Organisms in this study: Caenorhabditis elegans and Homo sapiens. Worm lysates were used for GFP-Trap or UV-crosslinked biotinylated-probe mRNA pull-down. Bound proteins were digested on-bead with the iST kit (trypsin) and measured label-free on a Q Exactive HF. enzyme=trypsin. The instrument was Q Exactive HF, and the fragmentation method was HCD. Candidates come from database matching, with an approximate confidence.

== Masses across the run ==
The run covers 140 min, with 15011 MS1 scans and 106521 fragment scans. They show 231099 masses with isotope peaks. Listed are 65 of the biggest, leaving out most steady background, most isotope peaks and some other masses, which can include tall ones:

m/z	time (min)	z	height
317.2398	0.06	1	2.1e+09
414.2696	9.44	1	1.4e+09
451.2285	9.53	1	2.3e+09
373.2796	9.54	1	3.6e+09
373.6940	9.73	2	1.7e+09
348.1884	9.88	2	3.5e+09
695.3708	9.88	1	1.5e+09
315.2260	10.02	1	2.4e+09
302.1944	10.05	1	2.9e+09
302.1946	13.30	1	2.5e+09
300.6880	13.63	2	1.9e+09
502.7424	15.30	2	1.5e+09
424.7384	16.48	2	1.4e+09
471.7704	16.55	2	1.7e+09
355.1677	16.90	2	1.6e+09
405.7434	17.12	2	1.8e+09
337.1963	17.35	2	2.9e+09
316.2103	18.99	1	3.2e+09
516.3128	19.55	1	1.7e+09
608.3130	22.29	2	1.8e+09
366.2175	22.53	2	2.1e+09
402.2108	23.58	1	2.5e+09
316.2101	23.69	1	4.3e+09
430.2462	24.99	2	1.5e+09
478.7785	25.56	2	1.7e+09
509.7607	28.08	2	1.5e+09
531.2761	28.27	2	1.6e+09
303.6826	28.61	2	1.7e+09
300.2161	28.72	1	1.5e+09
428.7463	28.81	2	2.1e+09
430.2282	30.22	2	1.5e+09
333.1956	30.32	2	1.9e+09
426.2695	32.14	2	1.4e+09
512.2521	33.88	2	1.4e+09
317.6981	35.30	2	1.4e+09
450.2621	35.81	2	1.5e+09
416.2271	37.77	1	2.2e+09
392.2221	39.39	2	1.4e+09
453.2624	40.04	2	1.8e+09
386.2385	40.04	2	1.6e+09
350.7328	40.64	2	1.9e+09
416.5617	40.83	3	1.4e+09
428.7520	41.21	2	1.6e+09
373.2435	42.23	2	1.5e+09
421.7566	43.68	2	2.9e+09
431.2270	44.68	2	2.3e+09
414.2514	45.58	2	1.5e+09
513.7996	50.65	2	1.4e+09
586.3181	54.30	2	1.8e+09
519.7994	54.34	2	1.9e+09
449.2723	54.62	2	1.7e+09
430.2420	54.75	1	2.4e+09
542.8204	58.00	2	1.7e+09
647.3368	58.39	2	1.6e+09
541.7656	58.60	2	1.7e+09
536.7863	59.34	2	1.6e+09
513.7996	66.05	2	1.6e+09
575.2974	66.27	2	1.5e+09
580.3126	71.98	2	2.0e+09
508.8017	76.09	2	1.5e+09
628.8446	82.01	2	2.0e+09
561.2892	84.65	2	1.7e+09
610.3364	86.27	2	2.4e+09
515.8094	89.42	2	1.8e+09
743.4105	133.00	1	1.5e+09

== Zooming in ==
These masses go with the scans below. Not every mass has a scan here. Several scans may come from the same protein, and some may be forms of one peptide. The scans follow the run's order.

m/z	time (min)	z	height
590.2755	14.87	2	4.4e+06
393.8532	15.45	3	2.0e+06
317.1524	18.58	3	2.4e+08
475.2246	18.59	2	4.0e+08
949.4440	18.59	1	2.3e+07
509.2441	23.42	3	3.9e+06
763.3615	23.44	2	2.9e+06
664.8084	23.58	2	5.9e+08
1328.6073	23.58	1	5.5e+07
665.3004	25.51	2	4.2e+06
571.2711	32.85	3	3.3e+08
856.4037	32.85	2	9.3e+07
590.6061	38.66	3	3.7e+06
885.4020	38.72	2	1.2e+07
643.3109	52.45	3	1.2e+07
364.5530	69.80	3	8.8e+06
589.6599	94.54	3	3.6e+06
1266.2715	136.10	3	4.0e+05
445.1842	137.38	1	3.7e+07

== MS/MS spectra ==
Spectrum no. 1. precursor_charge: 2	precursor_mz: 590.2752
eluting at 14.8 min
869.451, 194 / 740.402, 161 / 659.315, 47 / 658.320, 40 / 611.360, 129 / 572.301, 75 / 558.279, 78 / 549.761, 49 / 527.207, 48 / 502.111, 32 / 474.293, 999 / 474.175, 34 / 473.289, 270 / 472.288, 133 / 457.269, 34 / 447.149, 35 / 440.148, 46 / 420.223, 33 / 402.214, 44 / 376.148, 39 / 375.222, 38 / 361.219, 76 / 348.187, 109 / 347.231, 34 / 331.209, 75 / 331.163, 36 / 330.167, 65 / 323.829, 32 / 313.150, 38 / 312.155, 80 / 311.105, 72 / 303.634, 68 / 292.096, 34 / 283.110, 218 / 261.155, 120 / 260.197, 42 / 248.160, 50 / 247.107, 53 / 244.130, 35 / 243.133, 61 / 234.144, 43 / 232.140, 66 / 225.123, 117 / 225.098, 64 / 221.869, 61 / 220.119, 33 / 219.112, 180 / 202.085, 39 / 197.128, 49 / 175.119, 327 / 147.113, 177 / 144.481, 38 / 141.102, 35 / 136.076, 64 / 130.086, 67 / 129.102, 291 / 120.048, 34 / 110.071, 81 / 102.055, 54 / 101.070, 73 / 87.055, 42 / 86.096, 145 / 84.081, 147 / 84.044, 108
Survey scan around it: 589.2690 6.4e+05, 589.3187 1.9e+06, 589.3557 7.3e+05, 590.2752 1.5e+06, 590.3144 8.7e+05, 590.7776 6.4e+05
Plausible peptides:
1. M[Oxidation]YEEHLK[Carboxymethyl]R	75%
Fragment ions:
mz,ion
84.044,immonium E-H2O
86.096,immonium L/I
102.055,immonium E
110.071,immonium H
120.048,a1
136.076,immonium Y
175.119,y1
247.107,b2-CH4SO
283.110,a2
311.105,b2
361.219,y2
376.148,b3-CH4SO
440.148,b3
558.279,precursor-CH4SO++
611.360,y4
740.402,y5
869.451,y6

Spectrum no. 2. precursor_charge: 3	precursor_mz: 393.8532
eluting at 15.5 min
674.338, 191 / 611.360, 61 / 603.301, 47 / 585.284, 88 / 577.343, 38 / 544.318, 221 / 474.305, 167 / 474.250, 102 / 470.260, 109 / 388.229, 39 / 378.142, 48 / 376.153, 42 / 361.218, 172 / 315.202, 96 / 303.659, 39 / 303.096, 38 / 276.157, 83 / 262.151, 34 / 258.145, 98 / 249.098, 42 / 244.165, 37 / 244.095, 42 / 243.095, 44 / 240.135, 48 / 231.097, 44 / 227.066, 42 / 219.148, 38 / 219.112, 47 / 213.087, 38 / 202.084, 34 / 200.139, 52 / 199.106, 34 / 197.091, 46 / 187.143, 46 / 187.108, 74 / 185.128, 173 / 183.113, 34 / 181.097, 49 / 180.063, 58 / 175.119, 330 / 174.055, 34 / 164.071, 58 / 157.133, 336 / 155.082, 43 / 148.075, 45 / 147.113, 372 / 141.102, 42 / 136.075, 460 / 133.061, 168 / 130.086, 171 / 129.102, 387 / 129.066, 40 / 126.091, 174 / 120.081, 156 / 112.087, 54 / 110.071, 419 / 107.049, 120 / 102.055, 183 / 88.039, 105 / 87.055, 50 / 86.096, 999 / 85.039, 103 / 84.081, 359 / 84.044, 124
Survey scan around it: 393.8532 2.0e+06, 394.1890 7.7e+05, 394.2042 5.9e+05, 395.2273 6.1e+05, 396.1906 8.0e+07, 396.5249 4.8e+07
Plausible peptides: no peptide assigned

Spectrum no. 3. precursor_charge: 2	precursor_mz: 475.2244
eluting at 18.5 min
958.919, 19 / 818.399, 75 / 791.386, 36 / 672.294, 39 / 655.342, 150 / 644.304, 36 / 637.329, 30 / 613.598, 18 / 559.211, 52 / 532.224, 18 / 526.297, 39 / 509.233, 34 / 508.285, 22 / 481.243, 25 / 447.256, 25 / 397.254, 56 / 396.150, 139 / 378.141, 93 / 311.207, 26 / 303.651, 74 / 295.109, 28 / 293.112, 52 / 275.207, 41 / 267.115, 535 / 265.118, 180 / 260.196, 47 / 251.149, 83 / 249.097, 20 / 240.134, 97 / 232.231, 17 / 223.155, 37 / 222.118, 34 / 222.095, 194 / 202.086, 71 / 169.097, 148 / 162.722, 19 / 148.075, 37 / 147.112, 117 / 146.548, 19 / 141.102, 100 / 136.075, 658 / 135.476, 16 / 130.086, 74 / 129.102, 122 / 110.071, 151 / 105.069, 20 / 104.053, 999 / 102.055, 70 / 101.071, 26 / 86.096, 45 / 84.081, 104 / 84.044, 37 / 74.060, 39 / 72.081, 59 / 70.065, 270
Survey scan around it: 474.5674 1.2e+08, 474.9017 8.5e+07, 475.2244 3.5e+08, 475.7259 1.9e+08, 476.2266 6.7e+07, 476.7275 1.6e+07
Plausible peptides:
1. MYEEHLK	99%
Fragment ions:
mz,ion
84.044,immonium E-H2O
84.081,immonium K-NH3
86.096,immonium L/I
102.055,immonium E
104.053,immonium M
110.071,immonium H
129.102,y1-H2O
130.086,y1-NH3
136.075,immonium Y
147.112,y1
223.155,internal HL-CO
251.149,internal HL
260.196,y2
265.118,internal YE-CO
267.115,a2
293.112,internal YE
295.109,b2
378.141,internal EEH-H2O
396.150,internal EEH
397.254,y3
508.285,y4-H2O
509.233,internal EEHL
526.297,y4
559.211,internal YEEH
637.329,y5-H2O
655.342,y5
818.399,y6

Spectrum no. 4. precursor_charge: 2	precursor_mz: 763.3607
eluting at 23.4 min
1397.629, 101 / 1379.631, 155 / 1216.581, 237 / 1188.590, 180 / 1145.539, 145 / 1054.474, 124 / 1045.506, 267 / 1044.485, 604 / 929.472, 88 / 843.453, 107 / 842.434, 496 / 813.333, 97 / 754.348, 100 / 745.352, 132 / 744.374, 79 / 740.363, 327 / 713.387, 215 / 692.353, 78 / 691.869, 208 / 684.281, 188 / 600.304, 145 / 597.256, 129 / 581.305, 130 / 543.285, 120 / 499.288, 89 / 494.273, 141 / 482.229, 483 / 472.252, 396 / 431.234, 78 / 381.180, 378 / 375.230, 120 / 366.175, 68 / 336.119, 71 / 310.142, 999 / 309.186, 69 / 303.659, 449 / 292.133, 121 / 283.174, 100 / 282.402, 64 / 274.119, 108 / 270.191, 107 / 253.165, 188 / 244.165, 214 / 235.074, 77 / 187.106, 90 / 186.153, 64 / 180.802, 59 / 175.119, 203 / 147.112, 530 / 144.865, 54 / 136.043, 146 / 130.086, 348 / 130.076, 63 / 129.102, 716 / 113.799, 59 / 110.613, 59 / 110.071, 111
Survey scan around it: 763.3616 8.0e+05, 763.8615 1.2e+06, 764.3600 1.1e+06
Plausible peptides:
1. LRSDAGLESDTAM[Dioxidation]K	90%
Fragment ions:
mz,ion
129.102,y1-H2O
130.086,y1-NH3
147.112,y1
235.074,internal AM[Dioxidation]
253.165,b2-NH3
270.191,b2
292.133,y2-H2O
310.142,y2
336.119,internal TAM[Dioxidation]
381.180,y3
472.252,b4
482.229,y4
543.285,b5
597.256,y5
600.304,b6
684.281,y6
713.387,b7
754.348,precursor-H2O++
813.333,y7
842.434,b8
929.472,b9
1044.485,b10
1054.474,y10
1145.539,b11
1188.590,a12
1216.581,b12
1379.631,b13

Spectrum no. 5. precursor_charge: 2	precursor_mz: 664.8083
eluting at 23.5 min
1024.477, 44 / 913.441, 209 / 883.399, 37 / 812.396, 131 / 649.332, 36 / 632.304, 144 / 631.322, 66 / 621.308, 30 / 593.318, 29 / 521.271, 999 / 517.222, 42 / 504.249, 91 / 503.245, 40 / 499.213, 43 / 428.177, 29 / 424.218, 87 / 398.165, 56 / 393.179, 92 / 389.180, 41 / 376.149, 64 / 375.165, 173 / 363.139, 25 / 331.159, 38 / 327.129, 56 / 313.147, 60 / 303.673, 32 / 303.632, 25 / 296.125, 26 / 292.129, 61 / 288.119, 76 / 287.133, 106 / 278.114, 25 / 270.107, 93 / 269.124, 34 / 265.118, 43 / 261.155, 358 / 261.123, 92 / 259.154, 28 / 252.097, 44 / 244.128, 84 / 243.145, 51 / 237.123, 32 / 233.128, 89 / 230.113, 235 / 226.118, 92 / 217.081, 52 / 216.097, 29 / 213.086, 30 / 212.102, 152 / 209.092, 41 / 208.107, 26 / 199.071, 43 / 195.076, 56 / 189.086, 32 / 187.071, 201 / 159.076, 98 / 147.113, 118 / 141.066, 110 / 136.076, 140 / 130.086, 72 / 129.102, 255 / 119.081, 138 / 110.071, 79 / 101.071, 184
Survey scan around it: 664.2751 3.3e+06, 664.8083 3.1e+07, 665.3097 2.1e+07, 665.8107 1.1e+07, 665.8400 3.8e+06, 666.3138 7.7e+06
Plausible peptides:
1. ADTQTYQPYNK	99%
Fragment ions:
mz,ion
101.071,immonium Q
129.102,y1-H2O
130.086,y1-NH3
136.076,immonium Y
147.113,y1
159.076,a2
187.071,b2
189.086,internal DT-CO
199.071,internal DT-H2O
212.102,internal TQ-H2O
217.081,internal DT
226.118,internal QP
230.113,internal TQ
233.128,internal PY-CO
237.123,internal TY-CO
243.145,y2-H2O
244.128,y2-NH3
261.123,internal PY
261.155,y2
265.118,internal TY
270.107,b3-H2O
278.114,internal YN
288.119,b3
292.129,internal YQ
331.159,internal TQT
375.165,internal PYN
389.180,internal YQP
393.179,internal QTY
398.165,b4-H2O
424.218,y3
499.213,b5-H2O
504.249,y4-NH3
517.222,b5
521.271,y4
632.304,y5-NH3
649.332,y5
812.396,y6
913.441,y7
1024.477,y8-NH3

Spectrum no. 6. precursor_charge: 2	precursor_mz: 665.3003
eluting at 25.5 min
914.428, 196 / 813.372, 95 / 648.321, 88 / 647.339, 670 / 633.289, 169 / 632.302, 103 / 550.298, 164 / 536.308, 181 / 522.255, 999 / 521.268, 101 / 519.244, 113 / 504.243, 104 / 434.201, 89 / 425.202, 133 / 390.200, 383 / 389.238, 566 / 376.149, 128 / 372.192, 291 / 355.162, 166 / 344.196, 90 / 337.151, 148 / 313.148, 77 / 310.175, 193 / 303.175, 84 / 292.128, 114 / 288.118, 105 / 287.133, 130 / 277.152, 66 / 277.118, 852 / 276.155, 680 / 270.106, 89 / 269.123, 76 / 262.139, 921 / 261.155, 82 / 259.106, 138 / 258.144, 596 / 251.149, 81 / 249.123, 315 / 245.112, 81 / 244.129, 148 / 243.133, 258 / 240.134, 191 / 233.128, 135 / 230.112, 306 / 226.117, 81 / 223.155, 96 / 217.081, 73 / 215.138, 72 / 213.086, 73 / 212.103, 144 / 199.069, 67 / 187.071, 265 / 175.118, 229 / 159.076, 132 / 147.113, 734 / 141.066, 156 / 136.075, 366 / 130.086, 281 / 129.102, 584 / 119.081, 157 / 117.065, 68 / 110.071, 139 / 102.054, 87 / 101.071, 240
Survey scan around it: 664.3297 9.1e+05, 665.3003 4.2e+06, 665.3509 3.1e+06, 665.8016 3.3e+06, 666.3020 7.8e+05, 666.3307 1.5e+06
Relative to scan 5, this peptide measures about 0.98 Da heavier. Recurring here: that scan's b2, b3 and y1. Shifted by that mass: scan 5's y2 to 262.139, y3 to 425.202, y4 to 522.255, y6 to 813.372, y7 to 914.428.
Plausible peptides:
1. ADTQTYQPYN[Deamidated]K	98%
Fragment ions:
mz,ion
101.071,immonium Q
129.102,y1-H2O
130.086,y1-NH3
136.075,immonium Y
147.113,y1
159.076,a2
187.071,b2
244.129,y2-H2O
245.112,y2-NH3
262.139,y2
270.106,b3-H2O
288.118,b3
376.149,internal PYN[Deamidated]
425.202,y3
504.243,y4-H2O
522.255,y4
633.289,y5-NH3
813.372,y6
914.428,y7

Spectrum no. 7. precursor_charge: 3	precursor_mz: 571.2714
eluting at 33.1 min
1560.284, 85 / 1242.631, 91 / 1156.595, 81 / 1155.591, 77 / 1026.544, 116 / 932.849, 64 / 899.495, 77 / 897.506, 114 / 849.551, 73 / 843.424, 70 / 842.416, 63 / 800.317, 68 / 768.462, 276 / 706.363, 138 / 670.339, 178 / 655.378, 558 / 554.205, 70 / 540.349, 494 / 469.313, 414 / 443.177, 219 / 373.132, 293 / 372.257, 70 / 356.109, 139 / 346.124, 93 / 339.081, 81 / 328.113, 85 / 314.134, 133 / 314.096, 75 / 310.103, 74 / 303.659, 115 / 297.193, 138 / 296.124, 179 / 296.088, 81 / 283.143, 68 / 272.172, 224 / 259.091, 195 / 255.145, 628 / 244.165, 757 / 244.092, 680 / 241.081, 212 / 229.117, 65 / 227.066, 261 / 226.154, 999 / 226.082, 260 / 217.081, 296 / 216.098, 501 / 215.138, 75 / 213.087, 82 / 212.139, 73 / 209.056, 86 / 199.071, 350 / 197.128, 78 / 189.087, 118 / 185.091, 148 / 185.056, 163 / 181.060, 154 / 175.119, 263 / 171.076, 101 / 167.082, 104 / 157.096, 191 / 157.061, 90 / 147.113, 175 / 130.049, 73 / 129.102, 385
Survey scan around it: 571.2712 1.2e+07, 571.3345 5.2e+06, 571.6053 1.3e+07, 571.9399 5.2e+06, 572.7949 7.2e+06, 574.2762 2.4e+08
Plausible peptides:
1. NEEPSEEEIDAPKPK	99%
Fragment ions:
mz,ion
129.102,y1-H2O
147.113,y1
157.096,internal PS-CO
167.082,internal PS-H2O
185.091,internal PS
189.087,internal SE-CO
199.071,internal SE-H2O
216.098,a2
217.081,internal SE
226.082,b2-H2O
226.154,y2-H2O
227.066,b2-NH3
229.117,internal ID
241.081,internal EE-H2O
244.092,b2
244.165,y2
259.091,internal EE
296.124,internal EPS-H2O
297.193,internal APK
314.134,internal EPS
328.113,internal SEE-H2O
346.124,internal SEE
356.109,b3-NH3
372.257,y3
373.132,b3
443.177,internal EEPS
469.313,y4
540.349,y5
655.378,y6
670.339,y12++
768.462,y7
897.506,y8
1026.544,y9
1155.591,y10
1156.595,y10 isotope
1242.631,y11

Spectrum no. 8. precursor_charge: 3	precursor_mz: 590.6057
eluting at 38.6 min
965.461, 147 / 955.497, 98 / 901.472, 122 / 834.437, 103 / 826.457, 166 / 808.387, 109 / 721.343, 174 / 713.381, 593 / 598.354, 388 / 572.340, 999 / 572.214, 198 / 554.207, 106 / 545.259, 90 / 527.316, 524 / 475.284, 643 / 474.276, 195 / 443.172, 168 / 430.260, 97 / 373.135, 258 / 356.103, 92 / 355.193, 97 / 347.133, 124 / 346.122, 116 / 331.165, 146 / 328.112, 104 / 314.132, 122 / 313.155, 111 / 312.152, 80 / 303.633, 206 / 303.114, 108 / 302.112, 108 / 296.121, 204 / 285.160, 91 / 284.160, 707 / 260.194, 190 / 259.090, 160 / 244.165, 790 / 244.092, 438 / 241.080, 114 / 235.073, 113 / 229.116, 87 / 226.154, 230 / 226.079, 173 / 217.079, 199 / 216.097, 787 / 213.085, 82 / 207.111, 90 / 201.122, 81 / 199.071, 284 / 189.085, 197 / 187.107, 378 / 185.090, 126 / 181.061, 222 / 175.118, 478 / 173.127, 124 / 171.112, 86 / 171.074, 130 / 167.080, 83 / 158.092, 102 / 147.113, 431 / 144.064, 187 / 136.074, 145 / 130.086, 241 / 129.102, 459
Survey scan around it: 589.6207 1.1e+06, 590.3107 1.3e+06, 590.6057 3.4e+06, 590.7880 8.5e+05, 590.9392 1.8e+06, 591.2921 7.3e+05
Compared with scan 7, the neutral mass is about 58.00 Da heavier. Recurring here: that scan's b2, b3, y1 and y2. Moved by the same mass: that scan's y3 to 430.260, y4 to 527.316, y5 to 598.354, y6 to 713.381, y7 to 826.457.
Plausible peptides:
1. NEEPSEEEIDAPK[Carboxymethyl]PK	75%
Fragment ions:
mz,ion
129.102,y1-H2O
130.086,y1-NH3
147.113,y1
216.097,a2
226.079,b2-H2O
226.154,y2-H2O
244.092,b2
244.165,y2
296.121,internal EPS-H2O
314.132,internal EPS
328.112,internal SEE-H2O
346.122,internal SEE
356.103,b3-NH3
373.135,b3
430.260,y3
527.316,y4
598.354,y5
713.381,y6
826.457,y7
955.497,y8

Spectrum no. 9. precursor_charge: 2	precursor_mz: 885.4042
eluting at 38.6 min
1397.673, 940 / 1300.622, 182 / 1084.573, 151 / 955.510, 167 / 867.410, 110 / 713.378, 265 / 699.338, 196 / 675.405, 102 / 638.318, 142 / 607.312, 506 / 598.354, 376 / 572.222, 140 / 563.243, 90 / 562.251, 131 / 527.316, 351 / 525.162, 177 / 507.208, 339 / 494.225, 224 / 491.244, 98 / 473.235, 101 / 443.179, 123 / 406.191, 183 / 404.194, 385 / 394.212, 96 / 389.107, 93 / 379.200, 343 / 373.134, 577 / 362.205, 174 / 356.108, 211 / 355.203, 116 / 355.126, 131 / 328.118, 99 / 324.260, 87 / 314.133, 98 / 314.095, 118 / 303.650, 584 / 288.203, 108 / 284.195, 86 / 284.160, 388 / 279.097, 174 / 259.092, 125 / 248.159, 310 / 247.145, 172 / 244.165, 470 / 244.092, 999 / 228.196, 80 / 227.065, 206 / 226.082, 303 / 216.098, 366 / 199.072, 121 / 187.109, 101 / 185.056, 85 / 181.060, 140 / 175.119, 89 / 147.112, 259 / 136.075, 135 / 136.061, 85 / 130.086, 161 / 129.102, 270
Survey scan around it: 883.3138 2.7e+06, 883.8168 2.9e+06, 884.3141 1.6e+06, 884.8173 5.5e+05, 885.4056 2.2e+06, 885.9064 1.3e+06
Against scan 7, the neutral mass is about 58.00 Da heavier. Shared peaks include that scan's b2, b3, y1 and y2. Shifted by that mass: scan 7's y4 to 527.316, y5 to 598.354, y6 to 713.378, y8 to 955.510, y11 to 1300.622.
Plausible peptides:
1. NEEPSEEEIDAPK[Carboxymethyl]PK	75%
Fragment ions:
mz,ion
129.102,y1-H2O
130.086,y1-NH3
147.112,y1
216.098,a2
226.082,b2-H2O
227.065,b2-NH3
244.092,b2
244.165,y2
259.092,internal EE
284.160,internal PK[Carboxymethyl]
314.133,internal EPS
355.126,b3-H2O
356.108,b3-NH3
373.134,b3
443.179,internal EEPS
527.316,y4
572.222,internal PSEEE
598.354,y5
699.338,y12++
713.378,y6
955.510,y8
1300.622,y11
1397.673,y12

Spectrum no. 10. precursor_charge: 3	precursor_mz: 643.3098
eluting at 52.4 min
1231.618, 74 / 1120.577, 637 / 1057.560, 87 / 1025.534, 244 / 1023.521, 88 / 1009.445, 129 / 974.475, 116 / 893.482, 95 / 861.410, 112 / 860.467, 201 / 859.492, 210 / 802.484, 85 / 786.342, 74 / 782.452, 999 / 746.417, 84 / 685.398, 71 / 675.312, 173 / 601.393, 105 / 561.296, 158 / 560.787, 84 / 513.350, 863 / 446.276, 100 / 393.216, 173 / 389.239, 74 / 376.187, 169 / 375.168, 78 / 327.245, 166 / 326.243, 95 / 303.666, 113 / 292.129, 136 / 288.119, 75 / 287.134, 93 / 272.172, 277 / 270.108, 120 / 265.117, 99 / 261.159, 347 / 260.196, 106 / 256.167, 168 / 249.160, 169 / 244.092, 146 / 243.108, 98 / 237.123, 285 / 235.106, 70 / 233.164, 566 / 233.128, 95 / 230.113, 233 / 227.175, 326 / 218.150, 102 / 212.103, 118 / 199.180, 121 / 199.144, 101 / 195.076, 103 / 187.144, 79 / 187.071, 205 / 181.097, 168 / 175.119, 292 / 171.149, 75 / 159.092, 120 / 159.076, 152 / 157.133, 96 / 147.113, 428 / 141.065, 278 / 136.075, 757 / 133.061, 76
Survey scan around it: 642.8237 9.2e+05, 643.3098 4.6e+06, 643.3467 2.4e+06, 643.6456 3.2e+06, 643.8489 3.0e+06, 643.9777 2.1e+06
Compared with scan 5, this peptide measures about 599.31 Da heavier. Shared peaks include that scan's b2, b3 and y1. Shifted by that mass: scan 5's y2 to 860.467 (y6 here), y3 to 1023.521 (y7 here), y4 to 1120.577 (y8 here).
Plausible peptides:
1. ADTQTYQPYNK[Carbamidomethyl]DWIK	75%
Fragment ions:
mz,ion
136.075,immonium Y
147.113,y1
159.076,a2
159.092,immonium W
187.071,b2
260.196,y2
270.108,b3-H2O
288.119,b3
375.168,internal PYN
446.276,y3
560.787,y8++
675.312,b11-H2O++
746.417,y5
860.467,y6
1023.521,y7
1120.577,y8
1231.618,y9-NH3

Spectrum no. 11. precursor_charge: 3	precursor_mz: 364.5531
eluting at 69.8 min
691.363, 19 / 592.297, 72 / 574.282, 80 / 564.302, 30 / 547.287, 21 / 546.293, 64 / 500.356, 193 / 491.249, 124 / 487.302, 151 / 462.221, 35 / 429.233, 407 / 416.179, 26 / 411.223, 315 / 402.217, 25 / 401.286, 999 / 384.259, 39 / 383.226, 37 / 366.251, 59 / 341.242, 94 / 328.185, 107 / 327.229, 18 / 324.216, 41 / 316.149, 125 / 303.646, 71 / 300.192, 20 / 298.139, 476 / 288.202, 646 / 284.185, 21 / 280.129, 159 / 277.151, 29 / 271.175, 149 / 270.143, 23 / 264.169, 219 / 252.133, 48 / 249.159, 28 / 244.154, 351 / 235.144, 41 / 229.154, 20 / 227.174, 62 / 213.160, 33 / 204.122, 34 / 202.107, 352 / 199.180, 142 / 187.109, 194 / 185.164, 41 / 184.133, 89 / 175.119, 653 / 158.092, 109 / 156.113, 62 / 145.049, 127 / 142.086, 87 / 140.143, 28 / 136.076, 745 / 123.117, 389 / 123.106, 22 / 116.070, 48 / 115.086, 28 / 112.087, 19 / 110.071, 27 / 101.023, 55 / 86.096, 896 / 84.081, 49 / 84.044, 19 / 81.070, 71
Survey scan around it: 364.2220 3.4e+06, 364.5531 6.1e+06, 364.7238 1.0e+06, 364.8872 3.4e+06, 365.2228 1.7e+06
Plausible peptides:
1. EK[Carboxymethyl]IYVLLR	75%
Fragment ions:
mz,ion
84.044,immonium E-H2O
86.096,immonium L/I
112.087,immonium R-NH3
136.076,immonium Y
158.092,y1-NH3
175.119,y1
185.164,internal VL-CO
199.180,internal LL-CO
213.160,internal VL
227.174,internal LL
271.175,y2-NH3
288.202,y2
298.139,b2-H2O
300.192,internal K[Carboxymethyl]I
316.149,b2
384.259,y3-NH3
401.286,y3
411.223,b3-H2O
429.233,b3
500.356,y4
564.302,a4
574.282,b4-H2O
592.297,b4
691.363,b5

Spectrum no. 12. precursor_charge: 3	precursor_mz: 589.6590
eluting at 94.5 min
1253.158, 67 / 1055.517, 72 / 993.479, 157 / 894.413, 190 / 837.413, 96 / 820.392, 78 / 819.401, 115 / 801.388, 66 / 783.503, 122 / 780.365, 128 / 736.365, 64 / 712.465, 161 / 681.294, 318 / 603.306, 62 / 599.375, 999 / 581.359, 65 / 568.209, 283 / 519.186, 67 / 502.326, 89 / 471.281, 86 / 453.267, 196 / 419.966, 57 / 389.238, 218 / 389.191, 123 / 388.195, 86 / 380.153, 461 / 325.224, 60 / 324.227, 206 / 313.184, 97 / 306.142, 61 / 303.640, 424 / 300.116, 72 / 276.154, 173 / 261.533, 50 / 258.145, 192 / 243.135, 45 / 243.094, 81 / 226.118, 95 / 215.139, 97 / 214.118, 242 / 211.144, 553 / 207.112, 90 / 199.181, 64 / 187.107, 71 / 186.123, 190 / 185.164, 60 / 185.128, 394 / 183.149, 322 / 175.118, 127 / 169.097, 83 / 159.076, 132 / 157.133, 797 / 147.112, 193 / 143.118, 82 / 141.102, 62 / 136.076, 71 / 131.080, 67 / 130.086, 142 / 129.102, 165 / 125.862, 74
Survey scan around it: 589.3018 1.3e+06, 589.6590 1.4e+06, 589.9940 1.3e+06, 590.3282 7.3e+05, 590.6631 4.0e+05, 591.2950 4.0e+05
Plausible peptides:
1. TGTGK[Carbamidomethyl]TFSFAIPLIEK	65%
2. [Carbamidomethyl]-TGTGKTFSFAIPLIEK	10%
The fragments leave the site open.
Fragment ions (best match):
mz,ion
129.102,y1-H2O
130.086,y1-NH3
131.080,a2
147.112,y1
159.076,b2
258.145,y2-H2O
276.154,y2
324.227,internal IPL
389.238,y3
453.267,internal PLIE
502.326,y4
581.359,y5-H2O
599.375,y5
603.306,b6
712.465,y6
783.503,y7
819.401,b8-H2O
820.392,b8-NH3
837.413,b8
1055.517,b10

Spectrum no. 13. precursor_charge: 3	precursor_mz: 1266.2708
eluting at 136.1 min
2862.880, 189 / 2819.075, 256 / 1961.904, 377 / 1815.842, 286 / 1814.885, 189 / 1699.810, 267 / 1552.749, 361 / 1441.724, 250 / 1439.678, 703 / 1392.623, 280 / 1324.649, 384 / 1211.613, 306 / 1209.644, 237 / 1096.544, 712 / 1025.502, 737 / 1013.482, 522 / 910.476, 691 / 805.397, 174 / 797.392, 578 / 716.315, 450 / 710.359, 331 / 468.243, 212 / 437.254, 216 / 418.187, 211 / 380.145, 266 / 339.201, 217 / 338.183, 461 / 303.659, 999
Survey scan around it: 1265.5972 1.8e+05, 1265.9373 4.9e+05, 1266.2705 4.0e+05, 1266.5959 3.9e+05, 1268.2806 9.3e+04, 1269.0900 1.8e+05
Plausible peptides:
1. RM[Oxidation]NPNSPSITYDISQLFDFIDDLADLSC[Carbamidomethyl]LVYR isolated at M+2	95%
Fragment ions:
mz,ion
338.183,y2
380.145,internal TYD
418.187,b3
437.254,y3
710.359,y5
716.315,b6
797.392,y6
910.476,y7
1013.482,b9
1025.502,y8
1096.544,y9
1209.644,y10
1324.649,y11
1392.623,b12
1439.678,y12
1552.749,y13
1699.810,y14
1814.885,y15
1815.842,b16-H2O
1961.904,y16

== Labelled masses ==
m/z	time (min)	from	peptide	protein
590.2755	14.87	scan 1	M[Oxidation]YEEHLK[Carboxymethyl]R (uncertain)	ERH, if the peptide is right
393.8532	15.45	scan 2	unknown	-
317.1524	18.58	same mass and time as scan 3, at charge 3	MYEEHLK	ERH
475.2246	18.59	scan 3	MYEEHLK	ERH
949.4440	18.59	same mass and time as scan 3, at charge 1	MYEEHLK	ERH
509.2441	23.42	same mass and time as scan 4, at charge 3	LRSDAGLESDTAM[Dioxidation]K	DDX21
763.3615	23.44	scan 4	LRSDAGLESDTAM[Dioxidation]K	DDX21
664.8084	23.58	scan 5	ADTQTYQPYNK	ERH
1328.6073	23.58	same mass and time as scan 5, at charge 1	ADTQTYQPYNK	ERH
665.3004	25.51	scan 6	ADTQTYQPYN[Deamidated]K	ERH
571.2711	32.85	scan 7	NEEPSEEEIDAPKPK	DDX21
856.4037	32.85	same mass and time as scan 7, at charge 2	NEEPSEEEIDAPKPK	DDX21
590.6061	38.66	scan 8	NEEPSEEEIDAPK[Carboxymethyl]PK (uncertain)	DDX21, if the peptide is right
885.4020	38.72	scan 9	NEEPSEEEIDAPK[Carboxymethyl]PK (uncertain)	DDX21, if the peptide is right
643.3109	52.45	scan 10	ADTQTYQPYNK[Carbamidomethyl]DWIK (uncertain)	ERH, if the peptide is right
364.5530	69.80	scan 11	EK[Carboxymethyl]IYVLLR (uncertain)	ERH, if the peptide is right
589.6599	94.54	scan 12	TGTGK[Carbamidomethyl]TFSFAIPLIEK (uncertain)	DDX21, if the peptide is right
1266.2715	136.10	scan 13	RM[Oxidation]NPNSPSITYDISQLFDFIDDLADLSC[Carbamidomethyl]LVYR isolated at M+2	ERH
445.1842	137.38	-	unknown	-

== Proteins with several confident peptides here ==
- Scans 3, 5, 6 and 13: 3 peptides of Enhancer of rudimentary homolog (ERH, P84090, Homo sapiens). These scans cover residues 35-84 of its 104 residues. Scans 1, 10 and 11 may belong here too.
- Scans 4 and 7: 2 peptides of Nucleolar RNA helicase 2 (DDX21, Q9NR30, Homo sapiens). These scans cover residues 5-18 and 117-131 of its 783 residues. Scans 8, 9 and 12 may belong here too.